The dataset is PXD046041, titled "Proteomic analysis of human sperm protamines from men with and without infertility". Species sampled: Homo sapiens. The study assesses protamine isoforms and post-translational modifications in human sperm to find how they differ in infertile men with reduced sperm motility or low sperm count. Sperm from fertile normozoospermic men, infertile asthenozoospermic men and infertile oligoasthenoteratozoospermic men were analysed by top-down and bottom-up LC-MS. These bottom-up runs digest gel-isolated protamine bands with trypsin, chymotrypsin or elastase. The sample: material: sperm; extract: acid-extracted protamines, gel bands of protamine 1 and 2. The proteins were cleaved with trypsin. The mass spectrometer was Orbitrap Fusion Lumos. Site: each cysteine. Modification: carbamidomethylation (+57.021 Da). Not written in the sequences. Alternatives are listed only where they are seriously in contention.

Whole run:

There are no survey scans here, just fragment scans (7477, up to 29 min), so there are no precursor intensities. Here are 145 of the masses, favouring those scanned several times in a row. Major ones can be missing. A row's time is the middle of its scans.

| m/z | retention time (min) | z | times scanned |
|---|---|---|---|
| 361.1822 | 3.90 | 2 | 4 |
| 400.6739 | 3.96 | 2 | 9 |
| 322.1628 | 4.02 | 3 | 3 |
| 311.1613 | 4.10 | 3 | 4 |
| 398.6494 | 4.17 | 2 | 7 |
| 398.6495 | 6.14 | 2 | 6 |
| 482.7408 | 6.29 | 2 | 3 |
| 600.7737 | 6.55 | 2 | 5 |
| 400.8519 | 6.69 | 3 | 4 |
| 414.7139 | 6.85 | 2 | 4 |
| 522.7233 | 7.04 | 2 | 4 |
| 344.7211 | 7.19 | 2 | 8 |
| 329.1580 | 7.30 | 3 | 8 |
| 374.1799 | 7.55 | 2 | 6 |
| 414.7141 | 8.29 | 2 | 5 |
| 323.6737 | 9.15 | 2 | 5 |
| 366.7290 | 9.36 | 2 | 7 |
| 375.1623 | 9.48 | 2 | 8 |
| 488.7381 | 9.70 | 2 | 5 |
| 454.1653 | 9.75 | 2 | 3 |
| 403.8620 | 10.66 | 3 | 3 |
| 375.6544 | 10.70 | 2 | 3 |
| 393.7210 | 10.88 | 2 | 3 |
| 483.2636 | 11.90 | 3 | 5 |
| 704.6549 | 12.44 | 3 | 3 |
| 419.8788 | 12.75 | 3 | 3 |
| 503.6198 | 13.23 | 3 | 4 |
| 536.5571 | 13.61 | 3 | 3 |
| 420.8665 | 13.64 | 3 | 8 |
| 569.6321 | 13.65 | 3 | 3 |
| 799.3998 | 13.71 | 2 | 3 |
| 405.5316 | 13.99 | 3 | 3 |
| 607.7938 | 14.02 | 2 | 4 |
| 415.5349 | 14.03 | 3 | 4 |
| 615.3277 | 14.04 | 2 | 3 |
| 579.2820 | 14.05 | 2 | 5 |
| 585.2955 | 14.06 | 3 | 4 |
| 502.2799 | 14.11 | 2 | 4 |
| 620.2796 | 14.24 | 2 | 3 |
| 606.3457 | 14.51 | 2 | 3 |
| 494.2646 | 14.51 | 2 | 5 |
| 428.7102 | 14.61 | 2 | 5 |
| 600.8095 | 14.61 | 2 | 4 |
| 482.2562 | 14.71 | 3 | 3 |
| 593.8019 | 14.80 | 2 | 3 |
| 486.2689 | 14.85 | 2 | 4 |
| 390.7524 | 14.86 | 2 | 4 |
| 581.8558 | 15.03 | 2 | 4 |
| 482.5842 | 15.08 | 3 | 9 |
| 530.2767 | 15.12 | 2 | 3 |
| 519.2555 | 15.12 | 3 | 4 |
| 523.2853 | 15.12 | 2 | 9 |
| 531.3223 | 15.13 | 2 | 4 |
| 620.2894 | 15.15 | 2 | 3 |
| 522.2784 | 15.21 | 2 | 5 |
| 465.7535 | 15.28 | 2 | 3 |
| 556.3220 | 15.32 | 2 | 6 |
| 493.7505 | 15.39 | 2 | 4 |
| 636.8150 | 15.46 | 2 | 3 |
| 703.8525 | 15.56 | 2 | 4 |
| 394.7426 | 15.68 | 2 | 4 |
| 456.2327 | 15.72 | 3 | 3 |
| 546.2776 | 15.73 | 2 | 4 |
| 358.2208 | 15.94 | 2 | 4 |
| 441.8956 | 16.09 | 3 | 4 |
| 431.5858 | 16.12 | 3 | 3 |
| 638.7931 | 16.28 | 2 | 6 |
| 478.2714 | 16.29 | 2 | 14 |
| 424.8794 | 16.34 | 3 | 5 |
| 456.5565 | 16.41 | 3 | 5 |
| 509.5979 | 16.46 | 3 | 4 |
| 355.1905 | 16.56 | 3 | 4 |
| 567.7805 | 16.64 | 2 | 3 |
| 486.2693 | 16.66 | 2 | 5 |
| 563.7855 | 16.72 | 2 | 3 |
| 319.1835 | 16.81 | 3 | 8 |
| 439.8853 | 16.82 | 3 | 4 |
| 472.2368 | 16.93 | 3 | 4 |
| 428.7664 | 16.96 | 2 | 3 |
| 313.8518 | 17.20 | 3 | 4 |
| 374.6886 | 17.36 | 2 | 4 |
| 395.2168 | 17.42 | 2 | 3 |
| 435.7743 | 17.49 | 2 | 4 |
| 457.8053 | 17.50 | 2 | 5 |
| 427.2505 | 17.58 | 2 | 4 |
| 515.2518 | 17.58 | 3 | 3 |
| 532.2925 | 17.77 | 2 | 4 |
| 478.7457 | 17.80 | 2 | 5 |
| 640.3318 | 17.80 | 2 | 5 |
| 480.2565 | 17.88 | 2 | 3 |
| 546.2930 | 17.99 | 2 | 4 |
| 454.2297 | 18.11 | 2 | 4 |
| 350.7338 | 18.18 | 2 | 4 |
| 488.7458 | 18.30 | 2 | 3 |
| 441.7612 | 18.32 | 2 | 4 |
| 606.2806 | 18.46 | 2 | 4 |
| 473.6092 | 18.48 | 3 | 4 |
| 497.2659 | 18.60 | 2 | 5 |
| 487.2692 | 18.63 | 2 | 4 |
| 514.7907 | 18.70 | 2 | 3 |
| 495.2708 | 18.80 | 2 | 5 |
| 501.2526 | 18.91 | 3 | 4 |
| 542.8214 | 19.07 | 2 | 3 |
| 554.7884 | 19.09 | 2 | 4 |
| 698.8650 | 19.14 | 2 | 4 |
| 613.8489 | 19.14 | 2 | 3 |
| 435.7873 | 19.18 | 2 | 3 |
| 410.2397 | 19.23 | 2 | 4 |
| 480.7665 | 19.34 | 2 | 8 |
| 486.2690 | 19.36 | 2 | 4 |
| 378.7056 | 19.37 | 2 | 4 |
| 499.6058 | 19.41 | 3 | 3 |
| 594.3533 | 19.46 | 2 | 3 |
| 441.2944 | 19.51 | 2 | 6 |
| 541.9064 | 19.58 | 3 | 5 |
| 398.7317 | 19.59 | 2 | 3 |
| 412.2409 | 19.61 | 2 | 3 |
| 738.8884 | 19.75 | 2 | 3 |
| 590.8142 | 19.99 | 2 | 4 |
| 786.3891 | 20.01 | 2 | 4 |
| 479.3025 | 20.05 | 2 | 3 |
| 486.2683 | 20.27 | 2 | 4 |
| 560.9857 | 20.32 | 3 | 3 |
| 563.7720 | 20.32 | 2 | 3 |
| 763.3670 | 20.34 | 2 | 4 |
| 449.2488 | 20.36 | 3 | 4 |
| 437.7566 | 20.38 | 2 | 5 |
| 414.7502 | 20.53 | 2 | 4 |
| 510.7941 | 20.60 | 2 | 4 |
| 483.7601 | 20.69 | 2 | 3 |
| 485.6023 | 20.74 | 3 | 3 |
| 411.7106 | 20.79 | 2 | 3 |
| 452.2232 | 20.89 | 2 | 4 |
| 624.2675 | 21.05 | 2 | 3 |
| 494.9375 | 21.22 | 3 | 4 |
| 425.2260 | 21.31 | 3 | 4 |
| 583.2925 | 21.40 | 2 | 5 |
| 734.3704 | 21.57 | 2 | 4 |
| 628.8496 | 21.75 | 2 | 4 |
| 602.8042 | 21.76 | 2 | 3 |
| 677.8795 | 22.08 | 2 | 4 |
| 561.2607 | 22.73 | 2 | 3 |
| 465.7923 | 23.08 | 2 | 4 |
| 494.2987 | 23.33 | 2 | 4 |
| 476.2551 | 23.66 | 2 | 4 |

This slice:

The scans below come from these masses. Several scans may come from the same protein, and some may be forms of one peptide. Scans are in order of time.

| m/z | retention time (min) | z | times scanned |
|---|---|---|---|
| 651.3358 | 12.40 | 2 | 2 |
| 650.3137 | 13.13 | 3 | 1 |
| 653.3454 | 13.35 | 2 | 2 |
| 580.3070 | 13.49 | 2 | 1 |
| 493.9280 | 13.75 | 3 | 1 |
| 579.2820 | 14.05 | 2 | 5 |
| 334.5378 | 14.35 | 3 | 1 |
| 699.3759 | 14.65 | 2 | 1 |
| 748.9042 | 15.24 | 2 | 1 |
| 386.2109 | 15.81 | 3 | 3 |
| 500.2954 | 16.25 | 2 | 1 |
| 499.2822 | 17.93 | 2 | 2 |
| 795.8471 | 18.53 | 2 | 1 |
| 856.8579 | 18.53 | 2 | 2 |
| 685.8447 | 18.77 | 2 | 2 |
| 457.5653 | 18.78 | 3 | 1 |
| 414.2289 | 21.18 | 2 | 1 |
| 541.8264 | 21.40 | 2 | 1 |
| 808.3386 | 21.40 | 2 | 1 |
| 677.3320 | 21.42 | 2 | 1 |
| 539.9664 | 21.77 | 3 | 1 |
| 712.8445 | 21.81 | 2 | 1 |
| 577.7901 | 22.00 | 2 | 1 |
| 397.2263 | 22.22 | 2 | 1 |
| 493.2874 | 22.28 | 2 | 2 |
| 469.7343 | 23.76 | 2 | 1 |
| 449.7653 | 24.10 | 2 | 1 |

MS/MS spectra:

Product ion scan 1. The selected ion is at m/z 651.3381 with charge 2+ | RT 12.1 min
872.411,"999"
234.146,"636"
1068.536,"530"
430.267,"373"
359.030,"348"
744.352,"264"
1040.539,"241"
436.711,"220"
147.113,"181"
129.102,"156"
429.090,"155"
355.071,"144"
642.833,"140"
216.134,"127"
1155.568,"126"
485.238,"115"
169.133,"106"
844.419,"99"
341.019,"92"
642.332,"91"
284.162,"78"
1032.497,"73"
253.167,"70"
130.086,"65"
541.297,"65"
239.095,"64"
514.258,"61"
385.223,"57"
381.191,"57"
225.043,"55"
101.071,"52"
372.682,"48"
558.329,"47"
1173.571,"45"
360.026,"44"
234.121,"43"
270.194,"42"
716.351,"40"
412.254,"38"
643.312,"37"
Likeliest peptide: LRDETEQPVSK
Match probability: 99%
Not ruled out: -
Ions assigned: 147.113 y1; 234.146 y2; 430.267 y4; 558.329 y5; 1032.497 y9; 270.194 b2; 385.223 b3; 514.258 b4; 744.352 b6; 372.682 b6++; 872.411 b7; 436.711 b7++; 485.238 b8++; 1068.536 b9; 1155.568 b10; 129.102 y1-H2O; 130.086 y1-NH3; 216.134 y2-H2O; 412.254 y4-H2O; 541.297 y5-NH3; 253.167 b2-NH3; 844.419 a7; 1040.539 a9; 642.332 p-H2O++; 642.833 p-NH3++; 284.162 internal PVS; 101.071 Imm-Q

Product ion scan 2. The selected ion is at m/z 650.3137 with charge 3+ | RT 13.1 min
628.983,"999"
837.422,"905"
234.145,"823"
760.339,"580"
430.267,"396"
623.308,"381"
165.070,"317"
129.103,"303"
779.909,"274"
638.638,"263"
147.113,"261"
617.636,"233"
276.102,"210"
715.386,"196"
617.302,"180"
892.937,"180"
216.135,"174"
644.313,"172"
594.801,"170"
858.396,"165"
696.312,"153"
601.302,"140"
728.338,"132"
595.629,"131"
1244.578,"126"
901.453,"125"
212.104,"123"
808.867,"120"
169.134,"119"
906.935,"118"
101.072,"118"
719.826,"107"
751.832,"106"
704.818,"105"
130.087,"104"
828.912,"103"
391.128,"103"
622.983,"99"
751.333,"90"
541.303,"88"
Relative to scan 1, this peptide measures about 647.26 Da heavier. The peaks in common include that scan's y1, y2 and y4. Shifted by that mass, divided by the ion's charge: that scan's b6++ to 696.312 (b11++ here), b7++ to 760.339 (b12++ here), b8++ to 808.867 (b13++ here).
Likeliest peptide: M[+15.9949]QDEKLRDETEQPVSK
Match probability: 99%
Not ruled out: -
Ions assigned: 147.113 y1; 234.145 y2; 430.267 y4; 594.801 y10++; 715.386 y12++; 779.909 y13++; 837.422 y14++; 901.453 y15++; 601.302 y15+++; 276.102 b2; 391.128 b3; 696.312 b11++; 760.339 b12++; 808.867 b13++; 858.396 b14++; 129.103 y1-H2O; 130.087 y1-NH3; 216.135 y2-H2O; 541.303 y5-NH3; 828.912 y14-NH3++; 892.937 y15-NH3++; 212.104 b2-CH4SO; 751.333 b12-H2O++; 751.832 b12-NH3++; 628.983 p-CH4SO+++; 644.313 p-H2O+++; 101.072 Imm-Q

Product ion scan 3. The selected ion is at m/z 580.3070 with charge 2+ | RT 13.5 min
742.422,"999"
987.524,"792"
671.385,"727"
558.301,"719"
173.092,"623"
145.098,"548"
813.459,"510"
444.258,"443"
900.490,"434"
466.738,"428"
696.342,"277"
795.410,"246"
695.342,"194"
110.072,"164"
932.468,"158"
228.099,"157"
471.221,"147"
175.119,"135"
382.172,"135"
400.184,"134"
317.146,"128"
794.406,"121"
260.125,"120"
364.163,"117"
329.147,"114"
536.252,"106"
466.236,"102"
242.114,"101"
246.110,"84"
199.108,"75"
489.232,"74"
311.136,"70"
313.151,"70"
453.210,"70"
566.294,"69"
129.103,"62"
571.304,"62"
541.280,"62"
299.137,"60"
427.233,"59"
Likeliest peptide: TASSAAINPATR
Match probability: 99%
Not ruled out: -
Ions assigned: 175.119 y1; 444.258 y4; 558.301 y5; 671.385 y6; 742.422 y7; 813.459 y8; 900.490 y9; 987.524 y10; 173.092 b2; 260.125 b3; 489.232 b6; 427.233 y4-NH3; 541.280 y5-NH3; 242.114 b3-H2O; 329.147 b4-H2O; 400.184 b5-H2O; 471.221 b6-H2O; 145.098 a2; 571.304 p-H2O++; 228.099 internal ASS-H2O; 246.110 internal ASS; 317.146 internal ASSA

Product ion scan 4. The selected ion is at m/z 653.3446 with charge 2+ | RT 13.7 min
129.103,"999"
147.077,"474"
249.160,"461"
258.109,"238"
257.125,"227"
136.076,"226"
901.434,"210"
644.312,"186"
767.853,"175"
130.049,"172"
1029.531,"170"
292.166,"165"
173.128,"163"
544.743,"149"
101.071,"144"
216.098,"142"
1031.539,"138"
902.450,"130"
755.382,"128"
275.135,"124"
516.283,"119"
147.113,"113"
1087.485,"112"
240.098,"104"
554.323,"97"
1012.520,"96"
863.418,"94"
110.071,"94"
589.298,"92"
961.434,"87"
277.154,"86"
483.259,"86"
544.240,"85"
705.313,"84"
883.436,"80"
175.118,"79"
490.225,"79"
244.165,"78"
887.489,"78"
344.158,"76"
Likeliest peptide: IYKPVSQAGSQQ
Match probability: 99%
Not ruled out: -
Ions assigned: 147.077 y1; 275.135 y2; 490.225 y5; 705.313 y7; 901.434 y9; 1029.531 y10; 277.154 b2; 887.489 b8; 1031.539 b10; 516.283 b10++; 130.049 y1-NH3; 257.125 y2-H2O; 258.109 y2-NH3; 344.158 y3-H2O; 883.436 y9-H2O; 1012.520 y10-NH3; 249.160 a2; 216.098 internal SQ; 292.166 internal YK; 483.259 internal PVSQA; 101.071 Imm-Q; 136.076 Imm-Y

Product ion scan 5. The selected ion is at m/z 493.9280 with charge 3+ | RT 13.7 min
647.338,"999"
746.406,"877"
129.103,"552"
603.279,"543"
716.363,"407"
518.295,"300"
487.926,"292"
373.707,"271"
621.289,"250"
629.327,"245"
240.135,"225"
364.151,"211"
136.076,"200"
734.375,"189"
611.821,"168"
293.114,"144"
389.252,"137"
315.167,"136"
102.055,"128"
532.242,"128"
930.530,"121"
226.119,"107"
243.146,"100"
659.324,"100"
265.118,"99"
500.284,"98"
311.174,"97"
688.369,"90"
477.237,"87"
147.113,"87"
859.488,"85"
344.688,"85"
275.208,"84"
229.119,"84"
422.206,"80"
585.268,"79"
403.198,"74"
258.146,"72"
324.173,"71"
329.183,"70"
Likeliest peptide: EKYEAIVEENKK
Match probability: 99%
Not ruled out: -
Ions assigned: 147.113 y1; 275.208 y2; 389.252 y3; 518.295 y4; 647.338 y5; 324.173 y5++; 746.406 y6; 373.707 y6++; 859.488 y7; 930.530 y8; 611.821 y10++; 258.146 b2; 621.289 b5; 734.375 b6; 129.103 y1-H2O; 500.284 y4-H2O; 629.327 y5-H2O; 315.167 y5-H2O++; 240.135 b2-H2O; 403.198 b3-H2O; 532.242 b4-H2O; 716.363 b6-H2O; 102.055 a1; 487.926 p-H2O+++; 229.119 internal VE; 243.146 internal NK; 265.118 internal YE-CO; 293.114 internal YE; 364.151 internal YEA; 477.237 internal YEAI; 136.076 Imm-Y

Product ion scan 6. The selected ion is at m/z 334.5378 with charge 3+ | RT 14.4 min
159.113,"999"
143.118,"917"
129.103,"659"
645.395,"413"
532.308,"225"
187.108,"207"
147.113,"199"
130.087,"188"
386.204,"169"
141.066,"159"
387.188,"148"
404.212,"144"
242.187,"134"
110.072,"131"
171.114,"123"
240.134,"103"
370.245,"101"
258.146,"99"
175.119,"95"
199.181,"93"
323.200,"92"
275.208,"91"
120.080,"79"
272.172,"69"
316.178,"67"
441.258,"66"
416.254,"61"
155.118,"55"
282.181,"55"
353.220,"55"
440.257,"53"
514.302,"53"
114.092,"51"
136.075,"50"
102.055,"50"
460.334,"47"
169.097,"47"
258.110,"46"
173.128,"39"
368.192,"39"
Likeliest peptide: GLSVLKQEK
Match probability: 99%
Not ruled out: -
Ions assigned: 147.113 y1; 404.212 y3; 532.308 y4; 645.395 y5; 323.200 y5++; 416.254 y7++; 171.114 b2; 258.146 b3; 129.103 y1-H2O; 130.087 y1-NH3; 386.204 y3-H2O; 387.188 y3-NH3; 514.302 y4-H2O; 240.134 b3-H2O; 143.118 a2; 159.113 internal SV-CO; 169.097 internal SV-H2O; 187.108 internal SV; 242.187 internal LK; 258.110 internal QE; 370.245 internal LKQ; 102.055 Imm-E

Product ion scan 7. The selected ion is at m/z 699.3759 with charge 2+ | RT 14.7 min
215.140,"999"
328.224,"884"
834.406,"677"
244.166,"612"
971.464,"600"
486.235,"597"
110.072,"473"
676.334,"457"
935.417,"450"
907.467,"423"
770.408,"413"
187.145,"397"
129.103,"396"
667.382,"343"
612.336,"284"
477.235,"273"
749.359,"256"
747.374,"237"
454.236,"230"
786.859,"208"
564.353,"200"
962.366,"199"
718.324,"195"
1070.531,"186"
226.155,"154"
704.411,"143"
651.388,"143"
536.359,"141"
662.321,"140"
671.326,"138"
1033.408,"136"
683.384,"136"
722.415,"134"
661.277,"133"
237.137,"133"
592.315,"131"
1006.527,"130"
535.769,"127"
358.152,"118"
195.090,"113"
Likeliest peptide: TLLVHSAPSTM[+15.9949]PK
Match probability: 99%
Not ruled out: -
Ions assigned: 244.166 y2; 676.334 y6; 747.374 y7; 834.406 y8; 971.464 y9; 486.235 y9++; 1070.531 y10; 535.769 y10++; 592.315 y11++; 215.140 b2; 328.224 b3; 564.353 b5; 651.388 b6; 722.415 b7; 129.103 y1-H2O; 226.155 y2-H2O; 612.336 y6-CH4SO; 770.408 y8-CH4SO; 907.467 y9-CH4SO; 454.236 y9-CH4SO++; 477.235 y9-H2O++; 704.411 b7-H2O; 187.145 a2; 536.359 a5; 667.382 p-CH4SO++; 237.137 internal VH; 110.072 Imm-H

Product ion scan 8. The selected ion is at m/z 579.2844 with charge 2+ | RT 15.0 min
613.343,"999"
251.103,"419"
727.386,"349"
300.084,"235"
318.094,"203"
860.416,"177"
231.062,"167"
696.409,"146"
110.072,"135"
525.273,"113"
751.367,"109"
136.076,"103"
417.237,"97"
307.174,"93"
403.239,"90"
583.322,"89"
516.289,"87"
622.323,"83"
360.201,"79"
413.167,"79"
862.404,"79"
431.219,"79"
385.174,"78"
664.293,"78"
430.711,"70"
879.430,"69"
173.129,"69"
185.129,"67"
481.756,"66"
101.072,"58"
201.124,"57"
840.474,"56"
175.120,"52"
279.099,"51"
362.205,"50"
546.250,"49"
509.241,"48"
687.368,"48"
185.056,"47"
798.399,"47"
Likeliest peptide: DDSLNPGVQGR
Match probability: 90%
Not ruled out: -
Ions assigned: 175.120 y1; 360.201 y3; 516.289 y5; 613.343 y6; 307.174 y6++; 727.386 y7; 840.474 y8; 231.062 b2; 318.094 b3; 300.084 b3-H2O; 413.167 b4-H2O; 173.129 internal SL-CO; 201.124 internal SL; 101.072 Imm-Q

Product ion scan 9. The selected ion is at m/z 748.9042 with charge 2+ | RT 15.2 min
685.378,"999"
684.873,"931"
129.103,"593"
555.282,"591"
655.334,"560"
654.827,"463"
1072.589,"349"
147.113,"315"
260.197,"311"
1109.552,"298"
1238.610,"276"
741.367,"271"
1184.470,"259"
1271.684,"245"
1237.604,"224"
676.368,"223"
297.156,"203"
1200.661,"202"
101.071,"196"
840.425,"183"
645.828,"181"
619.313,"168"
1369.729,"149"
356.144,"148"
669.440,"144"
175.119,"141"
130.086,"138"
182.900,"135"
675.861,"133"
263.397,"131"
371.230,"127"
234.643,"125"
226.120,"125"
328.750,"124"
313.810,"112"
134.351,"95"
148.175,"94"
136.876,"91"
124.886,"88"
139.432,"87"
Likeliest peptide: GAPAQSCRPALQIK
Match probability: 99%
Not ruled out: -
Ions assigned: 147.113 y1; 260.197 y2; 669.440 y6; 1072.589 y9; 1200.661 y10; 1271.684 y11; 684.873 y12++; 226.120 b3; 297.156 b4; 1109.552 b11; 555.282 b11++; 1237.604 b12; 619.313 b12++; 675.861 b13++; 129.103 y1-H2O; 130.086 y1-NH3; 371.230 y3-NH3; 676.368 y12-NH3++; 101.071 a2; 685.378 y12++ iso1; 1238.610 b12 iso1

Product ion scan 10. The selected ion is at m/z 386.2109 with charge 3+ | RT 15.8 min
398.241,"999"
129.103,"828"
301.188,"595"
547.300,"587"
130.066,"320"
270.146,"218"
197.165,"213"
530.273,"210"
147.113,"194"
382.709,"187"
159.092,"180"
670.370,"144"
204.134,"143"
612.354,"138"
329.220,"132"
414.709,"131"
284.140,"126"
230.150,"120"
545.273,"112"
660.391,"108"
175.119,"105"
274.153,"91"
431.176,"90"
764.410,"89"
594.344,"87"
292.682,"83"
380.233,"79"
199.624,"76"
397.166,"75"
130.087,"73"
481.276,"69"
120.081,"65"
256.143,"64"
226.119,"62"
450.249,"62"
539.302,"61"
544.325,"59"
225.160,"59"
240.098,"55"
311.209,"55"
Likeliest peptide: TKVPWM[+15.9949]PPGK
Match probability: 99%
Not ruled out: -
Ions assigned: 147.113 y1; 204.134 y2; 301.188 y3; 398.241 y4; 199.624 y4++; 545.273 y5; 414.709 y7++; 230.150 b2; 329.220 b3; 612.354 b5; 129.103 y1-H2O; 130.087 y1-NH3; 380.233 y4-H2O; 481.276 y5-CH4SO; 764.410 y7-CH4SO; 382.709 y7-CH4SO++; 311.209 b3-H2O; 594.344 b5-H2O; 284.140 internal PW; 431.176 internal PWM[+15.9949]; 159.092 Imm-W

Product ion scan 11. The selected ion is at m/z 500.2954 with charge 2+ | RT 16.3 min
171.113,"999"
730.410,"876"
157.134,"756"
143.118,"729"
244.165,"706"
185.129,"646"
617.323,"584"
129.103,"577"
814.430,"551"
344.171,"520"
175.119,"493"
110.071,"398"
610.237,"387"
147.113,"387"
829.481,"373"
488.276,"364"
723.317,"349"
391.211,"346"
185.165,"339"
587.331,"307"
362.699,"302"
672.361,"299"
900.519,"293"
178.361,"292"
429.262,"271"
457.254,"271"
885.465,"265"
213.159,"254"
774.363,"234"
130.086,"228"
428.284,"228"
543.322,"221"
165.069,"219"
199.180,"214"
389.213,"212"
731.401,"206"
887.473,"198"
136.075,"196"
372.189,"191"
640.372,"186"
Likeliest peptide: VAVLEVQNK
Match probability: 99%
Not ruled out: -
Ions assigned: 147.113 y1; 389.213 y3; 488.276 y4; 617.323 y5; 730.410 y6; 829.481 y7; 900.519 y8; 171.113 b2; 129.103 y1-H2O; 130.086 y1-NH3; 372.189 y3-NH3; 143.118 a2

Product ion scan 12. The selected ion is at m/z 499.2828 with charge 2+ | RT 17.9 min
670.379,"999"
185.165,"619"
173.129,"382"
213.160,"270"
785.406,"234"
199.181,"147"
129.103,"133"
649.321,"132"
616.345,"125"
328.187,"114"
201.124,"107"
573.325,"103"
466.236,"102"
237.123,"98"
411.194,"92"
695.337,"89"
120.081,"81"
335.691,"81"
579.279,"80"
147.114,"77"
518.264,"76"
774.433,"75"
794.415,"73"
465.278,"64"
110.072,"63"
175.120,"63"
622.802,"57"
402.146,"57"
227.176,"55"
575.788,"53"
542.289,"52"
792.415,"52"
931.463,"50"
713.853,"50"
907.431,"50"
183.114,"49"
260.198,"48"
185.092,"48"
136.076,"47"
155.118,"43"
Likeliest peptide: VLDPPTDLK
Match probability: 99%
Not ruled out: -
Ions assigned: 147.114 y1; 260.198 y2; 573.325 y5; 670.379 y6; 335.691 y6++; 785.406 y7; 213.160 b2; 328.187 b3; 129.103 y1-H2O; 185.165 a2

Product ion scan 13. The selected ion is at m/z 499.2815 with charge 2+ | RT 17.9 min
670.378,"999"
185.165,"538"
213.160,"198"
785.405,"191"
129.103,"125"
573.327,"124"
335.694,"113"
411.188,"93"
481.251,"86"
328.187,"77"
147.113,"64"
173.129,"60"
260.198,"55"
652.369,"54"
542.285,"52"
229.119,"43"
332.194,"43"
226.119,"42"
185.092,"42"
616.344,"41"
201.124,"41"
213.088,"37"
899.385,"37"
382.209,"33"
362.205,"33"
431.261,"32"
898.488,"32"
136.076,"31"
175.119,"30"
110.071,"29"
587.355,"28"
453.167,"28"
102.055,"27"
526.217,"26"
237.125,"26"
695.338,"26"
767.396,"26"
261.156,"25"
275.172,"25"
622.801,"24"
Same precursor as scan 12 and at about the same time. The peaks in common include that scan's b2, b3, y1, y2, y5, y6, y6++ and y7.
Likeliest peptide: VLDPPTDLK
Match probability: 99%
Not ruled out: -
Ions assigned: 147.113 y1; 260.198 y2; 573.327 y5; 670.378 y6; 335.694 y6++; 785.405 y7; 898.488 y8; 213.160 b2; 328.187 b3; 129.103 y1-H2O; 652.369 y6-H2O; 767.396 y7-H2O; 185.165 a2; 185.092 internal DP-CO; 201.124 internal LD-CO; 213.088 internal DP; 229.119 internal LD; 411.188 internal DPPT

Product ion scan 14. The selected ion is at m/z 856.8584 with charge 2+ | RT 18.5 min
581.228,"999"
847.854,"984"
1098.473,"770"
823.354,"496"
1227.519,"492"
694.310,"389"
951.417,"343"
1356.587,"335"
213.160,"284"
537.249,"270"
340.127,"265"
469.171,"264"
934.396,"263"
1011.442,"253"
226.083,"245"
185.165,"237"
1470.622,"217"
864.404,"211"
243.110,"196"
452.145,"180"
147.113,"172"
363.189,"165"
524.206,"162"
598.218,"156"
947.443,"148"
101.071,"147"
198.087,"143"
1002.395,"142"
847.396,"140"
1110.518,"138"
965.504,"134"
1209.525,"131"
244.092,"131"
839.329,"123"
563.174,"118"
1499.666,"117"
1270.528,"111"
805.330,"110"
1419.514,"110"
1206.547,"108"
Likeliest peptide: no reliable match

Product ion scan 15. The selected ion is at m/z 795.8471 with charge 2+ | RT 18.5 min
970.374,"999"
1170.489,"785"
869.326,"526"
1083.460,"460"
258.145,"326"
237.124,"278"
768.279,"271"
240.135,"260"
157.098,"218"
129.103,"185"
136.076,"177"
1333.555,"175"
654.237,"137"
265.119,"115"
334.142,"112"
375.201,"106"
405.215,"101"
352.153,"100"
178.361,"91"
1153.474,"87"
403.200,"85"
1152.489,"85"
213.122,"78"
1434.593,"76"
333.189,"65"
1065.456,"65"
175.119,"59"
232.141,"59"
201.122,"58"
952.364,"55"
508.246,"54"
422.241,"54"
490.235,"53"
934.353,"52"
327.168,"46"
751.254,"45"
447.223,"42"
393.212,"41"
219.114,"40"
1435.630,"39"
Likeliest peptide: GVTYSLTTN[+0.9840]CCTGR
Match probability: 80%
Not ruled out: -
Ions assigned: 175.119 y1; 232.141 y2; 333.189 y3; 768.279 y6; 869.326 y7; 970.374 y8; 1083.460 y9; 1170.489 y10; 1333.555 y11; 1434.593 y12; 157.098 b2; 258.145 b3; 508.246 b5; 751.254 y6-NH3; 952.364 y8-H2O; 1065.456 y9-H2O; 1152.489 y10-H2O; 1153.474 y10-NH3; 240.135 b3-H2O; 403.200 b4-H2O; 490.235 b5-H2O; 129.103 a2; 201.122 internal VT; 237.124 internal TY-CO; 265.119 internal TY; 334.142 internal TYS-H2O; 352.153 internal TYS; 136.076 Imm-Y

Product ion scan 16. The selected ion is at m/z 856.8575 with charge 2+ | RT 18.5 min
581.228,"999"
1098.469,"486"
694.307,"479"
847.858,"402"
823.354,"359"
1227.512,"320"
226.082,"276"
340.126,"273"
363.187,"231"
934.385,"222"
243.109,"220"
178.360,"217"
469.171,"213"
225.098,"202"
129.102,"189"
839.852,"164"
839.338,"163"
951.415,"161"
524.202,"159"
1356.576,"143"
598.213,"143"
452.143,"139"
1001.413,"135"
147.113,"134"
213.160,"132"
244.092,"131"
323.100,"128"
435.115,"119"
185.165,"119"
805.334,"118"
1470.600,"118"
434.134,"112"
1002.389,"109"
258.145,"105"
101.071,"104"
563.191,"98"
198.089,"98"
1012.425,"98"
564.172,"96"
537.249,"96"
Likeliest peptide: no reliable match

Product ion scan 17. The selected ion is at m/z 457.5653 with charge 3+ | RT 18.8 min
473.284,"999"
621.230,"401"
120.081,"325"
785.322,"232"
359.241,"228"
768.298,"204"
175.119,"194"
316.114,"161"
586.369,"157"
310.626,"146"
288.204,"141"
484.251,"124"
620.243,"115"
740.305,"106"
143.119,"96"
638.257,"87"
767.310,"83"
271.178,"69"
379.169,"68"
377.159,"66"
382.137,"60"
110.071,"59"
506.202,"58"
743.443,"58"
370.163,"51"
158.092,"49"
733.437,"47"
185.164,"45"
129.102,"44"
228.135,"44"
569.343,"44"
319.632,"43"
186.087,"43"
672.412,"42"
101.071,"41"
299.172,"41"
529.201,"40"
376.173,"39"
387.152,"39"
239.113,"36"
Likeliest peptide: QQHEDFINAIR
Match probability: 99%
Not ruled out: -
Ions assigned: 175.119 y1; 288.204 y2; 359.241 y3; 473.284 y4; 586.369 y5; 733.437 y6; 638.257 b5; 319.632 b5++; 785.322 b6; 158.092 y1-NH3; 271.178 y2-NH3; 569.343 y5-NH3; 239.113 b2-H2O; 376.173 b3-H2O; 377.159 b3-NH3; 506.202 b4-NH3; 620.243 b5-H2O; 621.230 b5-NH3; 310.626 b5-H2O++; 767.310 b6-H2O; 768.298 b6-NH3; 101.071 a1; 186.087 internal NA; 228.135 internal IN; 299.172 internal INA; 382.137 internal HED; 110.071 Imm-H; 120.081 Imm-F

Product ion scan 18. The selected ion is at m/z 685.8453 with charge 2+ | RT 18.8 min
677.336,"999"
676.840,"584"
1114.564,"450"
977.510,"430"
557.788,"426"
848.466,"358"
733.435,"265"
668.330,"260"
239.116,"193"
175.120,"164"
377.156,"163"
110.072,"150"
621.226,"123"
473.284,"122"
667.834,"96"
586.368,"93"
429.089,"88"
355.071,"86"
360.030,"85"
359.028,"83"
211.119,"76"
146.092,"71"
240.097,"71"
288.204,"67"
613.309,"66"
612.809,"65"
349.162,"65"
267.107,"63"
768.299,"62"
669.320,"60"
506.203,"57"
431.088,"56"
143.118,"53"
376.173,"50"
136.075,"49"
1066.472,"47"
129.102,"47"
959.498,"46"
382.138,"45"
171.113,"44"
The same neutral mass as scan 17, in a different charge state and at about the same time. Shared peaks include scan 17's y1, y2, y4, y5 and y6.
Likeliest peptide: QQHEDFINAIR
Match probability: 99%
Not ruled out: -
Ions assigned: 175.120 y1; 288.204 y2; 473.284 y4; 586.368 y5; 733.435 y6; 848.466 y7; 977.510 y8; 1114.564 y9; 557.788 y9++; 959.498 y8-H2O; 612.809 y10-H2O++; 613.309 y10-NH3++; 239.116 b2-H2O; 240.097 b2-NH3; 376.173 b3-H2O; 377.156 b3-NH3; 506.203 b4-NH3; 621.226 b5-NH3; 768.299 b6-NH3; 676.840 p-H2O++; 677.336 p-NH3++; 267.107 internal HE; 382.138 internal HED; 110.072 Imm-H

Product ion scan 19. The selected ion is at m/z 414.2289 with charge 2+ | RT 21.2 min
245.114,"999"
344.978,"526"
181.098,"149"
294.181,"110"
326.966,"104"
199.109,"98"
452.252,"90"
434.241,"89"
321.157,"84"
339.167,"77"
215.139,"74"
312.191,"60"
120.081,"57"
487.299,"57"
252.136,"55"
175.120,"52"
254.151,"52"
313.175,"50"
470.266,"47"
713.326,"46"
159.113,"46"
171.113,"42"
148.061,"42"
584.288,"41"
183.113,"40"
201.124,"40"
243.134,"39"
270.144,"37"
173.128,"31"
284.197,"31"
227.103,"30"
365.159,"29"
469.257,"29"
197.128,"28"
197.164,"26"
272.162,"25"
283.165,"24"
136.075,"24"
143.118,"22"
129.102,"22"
Likeliest peptide: LSAPTIPE
Match probability: 98%
Not ruled out: -
Ions assigned: 148.061 y1; 245.114 y2; 201.124 b2; 272.162 b3; 470.266 b5; 227.103 y2-H2O; 183.113 b2-H2O; 254.151 b3-H2O; 452.252 b5-H2O; 173.128 a2; 252.136 internal APT-H2O; 270.144 internal APT; 294.181 internal PTI-H2O; 312.191 internal PTI

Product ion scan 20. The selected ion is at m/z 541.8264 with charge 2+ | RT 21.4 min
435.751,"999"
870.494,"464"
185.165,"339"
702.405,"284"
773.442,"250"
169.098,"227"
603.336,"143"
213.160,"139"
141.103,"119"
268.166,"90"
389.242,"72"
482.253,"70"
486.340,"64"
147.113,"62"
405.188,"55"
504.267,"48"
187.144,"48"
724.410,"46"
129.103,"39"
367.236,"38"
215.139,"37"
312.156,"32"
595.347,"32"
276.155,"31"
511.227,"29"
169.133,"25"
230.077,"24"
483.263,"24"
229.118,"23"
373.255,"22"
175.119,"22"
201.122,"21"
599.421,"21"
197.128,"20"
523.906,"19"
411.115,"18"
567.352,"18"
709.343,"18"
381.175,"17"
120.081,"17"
Likeliest peptide: VLPAVVDIEK
Match probability: 99%
Not ruled out: -
Ions assigned: 147.113 y1; 276.155 y2; 389.242 y3; 504.267 y4; 603.336 y5; 702.405 y6; 773.442 y7; 870.494 y8; 435.751 y8++; 213.160 b2; 129.103 y1-H2O; 185.165 a2; 141.103 internal PA-CO; 169.098 internal PA; 201.122 internal DI-CO; 229.118 internal DI; 268.166 internal PAV; 367.236 internal PAVV; 595.347 internal PAVVDI

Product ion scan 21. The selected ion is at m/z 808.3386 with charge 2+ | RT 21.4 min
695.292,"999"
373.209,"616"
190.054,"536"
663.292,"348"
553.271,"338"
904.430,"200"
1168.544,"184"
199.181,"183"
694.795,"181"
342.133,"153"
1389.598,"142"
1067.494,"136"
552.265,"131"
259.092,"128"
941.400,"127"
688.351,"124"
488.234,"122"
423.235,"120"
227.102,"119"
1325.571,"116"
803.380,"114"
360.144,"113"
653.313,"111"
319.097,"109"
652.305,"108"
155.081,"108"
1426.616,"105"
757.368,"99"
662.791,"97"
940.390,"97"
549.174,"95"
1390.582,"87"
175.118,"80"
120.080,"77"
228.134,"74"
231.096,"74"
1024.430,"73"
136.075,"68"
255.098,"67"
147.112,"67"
Likeliest peptide: [+42.0106]-M[+15.9949]EETYTDSLDPEK
Match probability: 99%
Not ruled out: -
Ions assigned: 147.112 y1; 373.209 y3; 488.234 y4; 688.351 y6; 803.380 y7; 904.430 y8; 1067.494 y9; 1168.544 y10; 1426.616 y12; 190.054 b1; 319.097 b2; 255.098 b2-CH4SO; 342.133 internal DPE; 360.144 internal EET; 136.075 Imm-Y

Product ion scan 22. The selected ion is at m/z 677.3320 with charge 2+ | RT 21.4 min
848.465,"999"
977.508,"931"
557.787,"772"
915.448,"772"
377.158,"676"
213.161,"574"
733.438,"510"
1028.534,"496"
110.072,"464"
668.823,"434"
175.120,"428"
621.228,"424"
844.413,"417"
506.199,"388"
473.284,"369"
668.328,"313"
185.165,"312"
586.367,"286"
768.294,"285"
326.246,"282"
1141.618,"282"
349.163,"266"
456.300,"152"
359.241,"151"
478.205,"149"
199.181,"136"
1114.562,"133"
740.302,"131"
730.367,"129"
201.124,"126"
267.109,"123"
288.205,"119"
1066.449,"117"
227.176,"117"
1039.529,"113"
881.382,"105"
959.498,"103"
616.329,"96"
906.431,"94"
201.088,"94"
Compared with scan 17, the neutral mass is about 17.02 Da lighter. The peaks in common include scan 17's y1, y2, y3, y4, y5 and y6. Moved by the same mass: scan 17's b5 to 621.228, b6 to 768.294.
Likeliest peptide: [-17.0265]-QQHEDFINAIR
Match probability: 99%
Not ruled out: -
Ions assigned: 175.120 y1; 288.205 y2; 359.241 y3; 473.284 y4; 586.367 y5; 733.438 y6; 848.465 y7; 977.508 y8; 1114.562 y9; 557.787 y9++; 377.158 b3; 506.199 b4; 621.228 b5; 768.294 b6; 881.382 b7; 959.498 y8-H2O; 349.163 a3; 478.205 a4; 740.302 a6; 668.328 p-H2O++; 668.823 p-NH3++; 267.109 internal HE; 110.072 Imm-H

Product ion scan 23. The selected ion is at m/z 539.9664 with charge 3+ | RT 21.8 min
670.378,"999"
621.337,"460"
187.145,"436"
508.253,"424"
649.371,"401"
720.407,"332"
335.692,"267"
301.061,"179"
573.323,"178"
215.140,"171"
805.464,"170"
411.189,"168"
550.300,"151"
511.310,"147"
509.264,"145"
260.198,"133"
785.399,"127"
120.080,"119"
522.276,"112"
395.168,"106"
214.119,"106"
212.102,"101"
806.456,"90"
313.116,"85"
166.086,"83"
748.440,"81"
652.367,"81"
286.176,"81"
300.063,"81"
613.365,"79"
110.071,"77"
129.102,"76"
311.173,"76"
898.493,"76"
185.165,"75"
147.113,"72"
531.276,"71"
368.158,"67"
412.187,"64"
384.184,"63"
Against scan 12, this peptide measures about 620.33 Da heavier. Recurring here: that scan's y1, y2, y5, y6, y6++ and y7.
Likeliest peptide: HEQILVLDPPTDLK
Match probability: 99%
Not ruled out: -
Ions assigned: 147.113 y1; 260.198 y2; 573.323 y5; 670.378 y6; 335.692 y6++; 785.399 y7; 898.493 y8; 395.168 b3; 508.253 b4; 621.337 b5; 311.173 b5++; 720.407 b6; 129.102 y1-H2O; 652.367 y6-H2O; 411.189 internal DPPT; 110.071 Imm-H

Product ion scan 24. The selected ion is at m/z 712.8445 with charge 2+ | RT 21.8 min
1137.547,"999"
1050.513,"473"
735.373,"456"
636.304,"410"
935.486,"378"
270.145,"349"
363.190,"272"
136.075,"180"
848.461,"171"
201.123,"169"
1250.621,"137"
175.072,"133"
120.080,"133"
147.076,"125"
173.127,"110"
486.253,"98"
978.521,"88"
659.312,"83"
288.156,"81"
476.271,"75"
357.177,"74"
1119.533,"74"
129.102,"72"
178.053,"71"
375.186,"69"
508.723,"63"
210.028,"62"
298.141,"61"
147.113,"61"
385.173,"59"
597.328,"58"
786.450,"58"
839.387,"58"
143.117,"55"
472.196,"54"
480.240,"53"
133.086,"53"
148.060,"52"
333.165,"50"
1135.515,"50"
Likeliest peptide: SSLSDSLVCISEK
Match probability: 90%
Not ruled out: -
Ions assigned: 147.113 y1; 363.190 y3; 476.271 y4; 636.304 y5; 735.373 y6; 848.461 y7; 935.486 y8; 1050.513 y9; 1137.547 y10; 1250.621 y11; 175.072 b2; 288.156 b3; 375.186 b4; 129.102 y1-H2O; 1119.533 y10-H2O; 270.145 b3-H2O; 357.177 b4-H2O; 147.076 a2; 173.127 internal SL-CO; 201.123 internal SL

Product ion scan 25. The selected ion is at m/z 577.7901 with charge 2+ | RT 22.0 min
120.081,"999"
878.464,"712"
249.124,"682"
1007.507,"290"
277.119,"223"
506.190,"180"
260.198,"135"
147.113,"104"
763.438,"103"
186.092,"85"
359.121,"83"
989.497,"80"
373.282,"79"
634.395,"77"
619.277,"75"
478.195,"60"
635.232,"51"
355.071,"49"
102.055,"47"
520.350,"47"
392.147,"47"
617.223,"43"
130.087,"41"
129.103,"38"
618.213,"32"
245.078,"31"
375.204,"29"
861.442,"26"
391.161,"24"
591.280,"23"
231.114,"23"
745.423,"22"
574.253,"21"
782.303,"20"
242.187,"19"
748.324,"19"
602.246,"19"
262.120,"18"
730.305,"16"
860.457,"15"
Likeliest peptide: FEDENFILK
Match probability: 99%
Not ruled out: -
Ions assigned: 147.113 y1; 260.198 y2; 373.282 y3; 520.350 y4; 634.395 y5; 763.438 y6; 878.464 y7; 1007.507 y8; 277.119 b2; 392.147 b3; 635.232 b5; 782.303 b6; 129.103 y1-H2O; 130.087 y1-NH3; 242.187 y2-H2O; 745.423 y6-H2O; 860.457 y7-H2O; 861.442 y7-NH3; 989.497 y8-H2O; 617.223 b5-H2O; 249.124 a2; 245.078 internal ED; 262.120 internal NF; 359.121 internal DEN; 375.204 internal NFI; 391.161 internal ENF; 506.190 internal DENF; 102.055 Imm-E; 120.081 Imm-F

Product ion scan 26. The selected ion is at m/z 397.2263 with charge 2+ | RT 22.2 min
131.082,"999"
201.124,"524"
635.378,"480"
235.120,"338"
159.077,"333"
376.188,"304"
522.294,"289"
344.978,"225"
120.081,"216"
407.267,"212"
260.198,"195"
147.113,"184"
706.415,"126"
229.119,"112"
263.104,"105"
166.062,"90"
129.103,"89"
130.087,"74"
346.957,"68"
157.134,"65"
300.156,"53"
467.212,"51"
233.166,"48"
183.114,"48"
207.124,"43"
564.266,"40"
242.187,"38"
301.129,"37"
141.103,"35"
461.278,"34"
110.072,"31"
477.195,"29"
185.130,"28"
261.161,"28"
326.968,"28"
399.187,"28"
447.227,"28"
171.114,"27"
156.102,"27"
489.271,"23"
Likeliest peptide: SALDFLK
Match probability: 99%
Not ruled out: -
Ions assigned: 147.113 y1; 260.198 y2; 407.267 y3; 522.294 y4; 635.378 y5; 706.415 y6; 159.077 b2; 129.103 y1-H2O; 130.087 y1-NH3; 242.187 y2-H2O; 131.082 a2; 157.134 internal AL-CO; 185.130 internal AL; 201.124 internal LD-CO; 229.119 internal LD; 233.166 internal FL-CO; 261.161 internal FL; 263.104 internal DF; 300.156 internal ALD; 376.188 internal LDF; 447.227 internal ALDF; 489.271 internal LDFL; 120.081 Imm-F

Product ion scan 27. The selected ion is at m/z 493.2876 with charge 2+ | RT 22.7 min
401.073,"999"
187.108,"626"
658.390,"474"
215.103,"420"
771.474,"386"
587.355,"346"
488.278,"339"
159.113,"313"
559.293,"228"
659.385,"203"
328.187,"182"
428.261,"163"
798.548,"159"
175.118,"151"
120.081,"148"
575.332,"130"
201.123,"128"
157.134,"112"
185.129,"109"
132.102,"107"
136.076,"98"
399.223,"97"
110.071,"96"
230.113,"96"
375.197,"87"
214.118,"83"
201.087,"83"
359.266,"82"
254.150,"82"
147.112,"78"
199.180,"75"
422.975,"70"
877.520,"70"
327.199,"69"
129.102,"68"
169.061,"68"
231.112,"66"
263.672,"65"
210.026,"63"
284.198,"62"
Likeliest peptide: DVLAVLAER
Match probability: 99%
Not ruled out: -
Ions assigned: 175.118 y1; 375.197 y3; 488.278 y4; 587.355 y5; 658.390 y6; 771.474 y7; 215.103 b2; 328.187 b3; 399.223 b4; 187.108 a2; 157.134 internal LA-CO; 185.129 internal LA; 201.087 internal AE; 284.198 internal VLA

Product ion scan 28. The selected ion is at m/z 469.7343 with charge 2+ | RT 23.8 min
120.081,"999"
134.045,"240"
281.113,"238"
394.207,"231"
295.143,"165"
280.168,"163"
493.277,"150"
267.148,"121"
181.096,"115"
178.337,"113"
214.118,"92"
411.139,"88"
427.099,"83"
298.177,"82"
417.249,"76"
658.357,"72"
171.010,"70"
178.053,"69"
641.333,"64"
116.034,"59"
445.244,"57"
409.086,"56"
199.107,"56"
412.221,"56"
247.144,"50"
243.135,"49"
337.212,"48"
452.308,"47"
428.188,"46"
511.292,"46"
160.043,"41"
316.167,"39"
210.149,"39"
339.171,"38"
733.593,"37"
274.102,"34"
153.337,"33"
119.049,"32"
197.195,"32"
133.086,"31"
Likeliest peptide: VNPTVFFD
Match probability: 98%
Not ruled out: -
Ions assigned: 134.045 y1; 281.113 y2; 428.188 y3; 214.118 b2; 412.221 b4; 511.292 b5; 658.357 b6; 116.034 y1-H2O; 394.207 b4-H2O; 493.277 b5-H2O; 641.333 b6-NH3; 181.096 internal PT-H2O; 199.107 internal PT; 247.144 internal VF; 267.148 internal FF-CO; 280.168 internal PTV-H2O; 295.143 internal FF; 298.177 internal PTV; 445.244 internal PTVF; 120.081 Imm-F

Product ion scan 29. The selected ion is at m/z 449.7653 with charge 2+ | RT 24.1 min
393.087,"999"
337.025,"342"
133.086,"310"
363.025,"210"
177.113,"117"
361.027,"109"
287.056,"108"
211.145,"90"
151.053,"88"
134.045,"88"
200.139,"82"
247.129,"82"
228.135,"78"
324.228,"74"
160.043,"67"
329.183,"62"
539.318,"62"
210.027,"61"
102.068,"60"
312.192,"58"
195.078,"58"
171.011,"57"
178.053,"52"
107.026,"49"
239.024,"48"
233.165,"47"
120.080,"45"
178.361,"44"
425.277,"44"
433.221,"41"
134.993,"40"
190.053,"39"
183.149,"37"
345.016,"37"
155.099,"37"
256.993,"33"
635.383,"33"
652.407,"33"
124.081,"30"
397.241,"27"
Likeliest peptide: NITPLLLD
Match probability: 80%
Not ruled out: -
Ions assigned: 134.045 y1; 247.129 y2; 228.135 b2; 329.183 b3; 539.318 b5; 652.407 b6; 635.383 b6-NH3; 200.139 a2

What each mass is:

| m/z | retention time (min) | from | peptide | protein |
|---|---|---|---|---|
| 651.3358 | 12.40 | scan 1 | LRDETEQPVSK | TP53TG5 |
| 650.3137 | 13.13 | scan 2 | M[+15.9949]QDEKLRDETEQPVSK | TP53TG5 |
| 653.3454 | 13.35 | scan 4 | IYKPVSQAGSQQ | SAXO1 |
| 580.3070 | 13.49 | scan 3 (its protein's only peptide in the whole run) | TASSAAINPATR | P3R3URF (rests on one peptide) |
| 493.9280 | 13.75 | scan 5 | EKYEAIVEENKK | MYCBP |
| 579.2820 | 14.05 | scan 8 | DDSLNPGVQGR | TP53TG5 |
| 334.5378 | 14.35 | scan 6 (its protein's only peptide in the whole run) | GLSVLKQEK | VAPA (rests on one peptide) |
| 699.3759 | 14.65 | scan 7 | TLLVHSAPSTM[+15.9949]PK | SPATA6 |
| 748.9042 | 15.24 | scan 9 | GAPAQSCRPALQIK | SAXO1 |
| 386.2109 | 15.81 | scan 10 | TKVPWM[+15.9949]PPGK | ODF2 |
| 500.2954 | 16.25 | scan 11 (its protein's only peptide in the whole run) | VAVLEVQNK | CREM (rests on one peptide) |
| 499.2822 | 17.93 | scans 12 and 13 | VLDPPTDLK | VAPA |
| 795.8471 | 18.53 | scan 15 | GVTYSLTTN[+0.9840]CCTGR (uncertain) | SPACA4, if the peptide is right |
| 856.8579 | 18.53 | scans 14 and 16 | no label | - |
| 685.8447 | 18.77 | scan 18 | QQHEDFINAIR | ZC2HC1B |
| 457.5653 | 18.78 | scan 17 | QQHEDFINAIR | ZC2HC1B |
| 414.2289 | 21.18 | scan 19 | LSAPTIPE | SPATA32 |
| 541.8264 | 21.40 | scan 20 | VLPAVVDIEK | CRYBG3 |
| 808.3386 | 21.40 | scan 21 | [+42.0106]-M[+15.9949]EETYTDSLDPEK | GTSF1 |
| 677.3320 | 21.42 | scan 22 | [-17.0265]-QQHEDFINAIR | ZC2HC1B |
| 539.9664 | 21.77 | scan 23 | HEQILVLDPPTDLK | VAPA |
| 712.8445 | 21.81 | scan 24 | SSLSDSLVCISEK | CRYBG3 |
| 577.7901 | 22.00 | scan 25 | FEDENFILK | PPIA |
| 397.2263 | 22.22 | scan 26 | SALDFLK | MYCBP (or a close relative) |
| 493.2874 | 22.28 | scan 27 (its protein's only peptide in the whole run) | DVLAVLAER | CCDC15 (rests on one peptide) |
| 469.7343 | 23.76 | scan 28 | VNPTVFFD | PPIA |
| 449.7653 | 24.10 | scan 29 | NITPLLLD (uncertain) | H2AB2 (or a close relative), if the peptide is right |

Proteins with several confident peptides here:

- Scans 1, 2 and 8: 3 peptides of TP53-target gene 5 protein (TP53TG5, Q9Y2B4). These scans cover residues 17-32 and 165-175 of its 290 residues.
- Scans 4 and 9: 2 peptides of Stabilizer of axonemal microtubules 1 (SAXO1, Q8IYX7). These scans cover residues 316-329 and 442-453 of its 474 residues.
- Scans 5 and 26: 2 peptides of c-Myc-binding protein (MYCBP, Q99417). These scans cover residues 43-49 and 74-85 of its 103 residues. 1 of the peptides could also come from a close relative.
- Scans 12, 13 and 23: 2 peptides of Vesicle-associated membrane protein-associated protein A (VAPA, Q9P0L0). These scans cover residues 11-24 of its 249 residues.
- Scans 20 and 24: 2 peptides of Very large A-kinase anchor protein (CRYBG3, Q68DQ2). These scans cover residues 1494-1506 and 1862-1871 of its 2970 residues.
- Scans 25 and 28: 2 peptides of Peptidyl-prolyl cis-trans isomerase A (PPIA, P62937). These scans cover residues 2-9 and 83-91 of its 165 residues.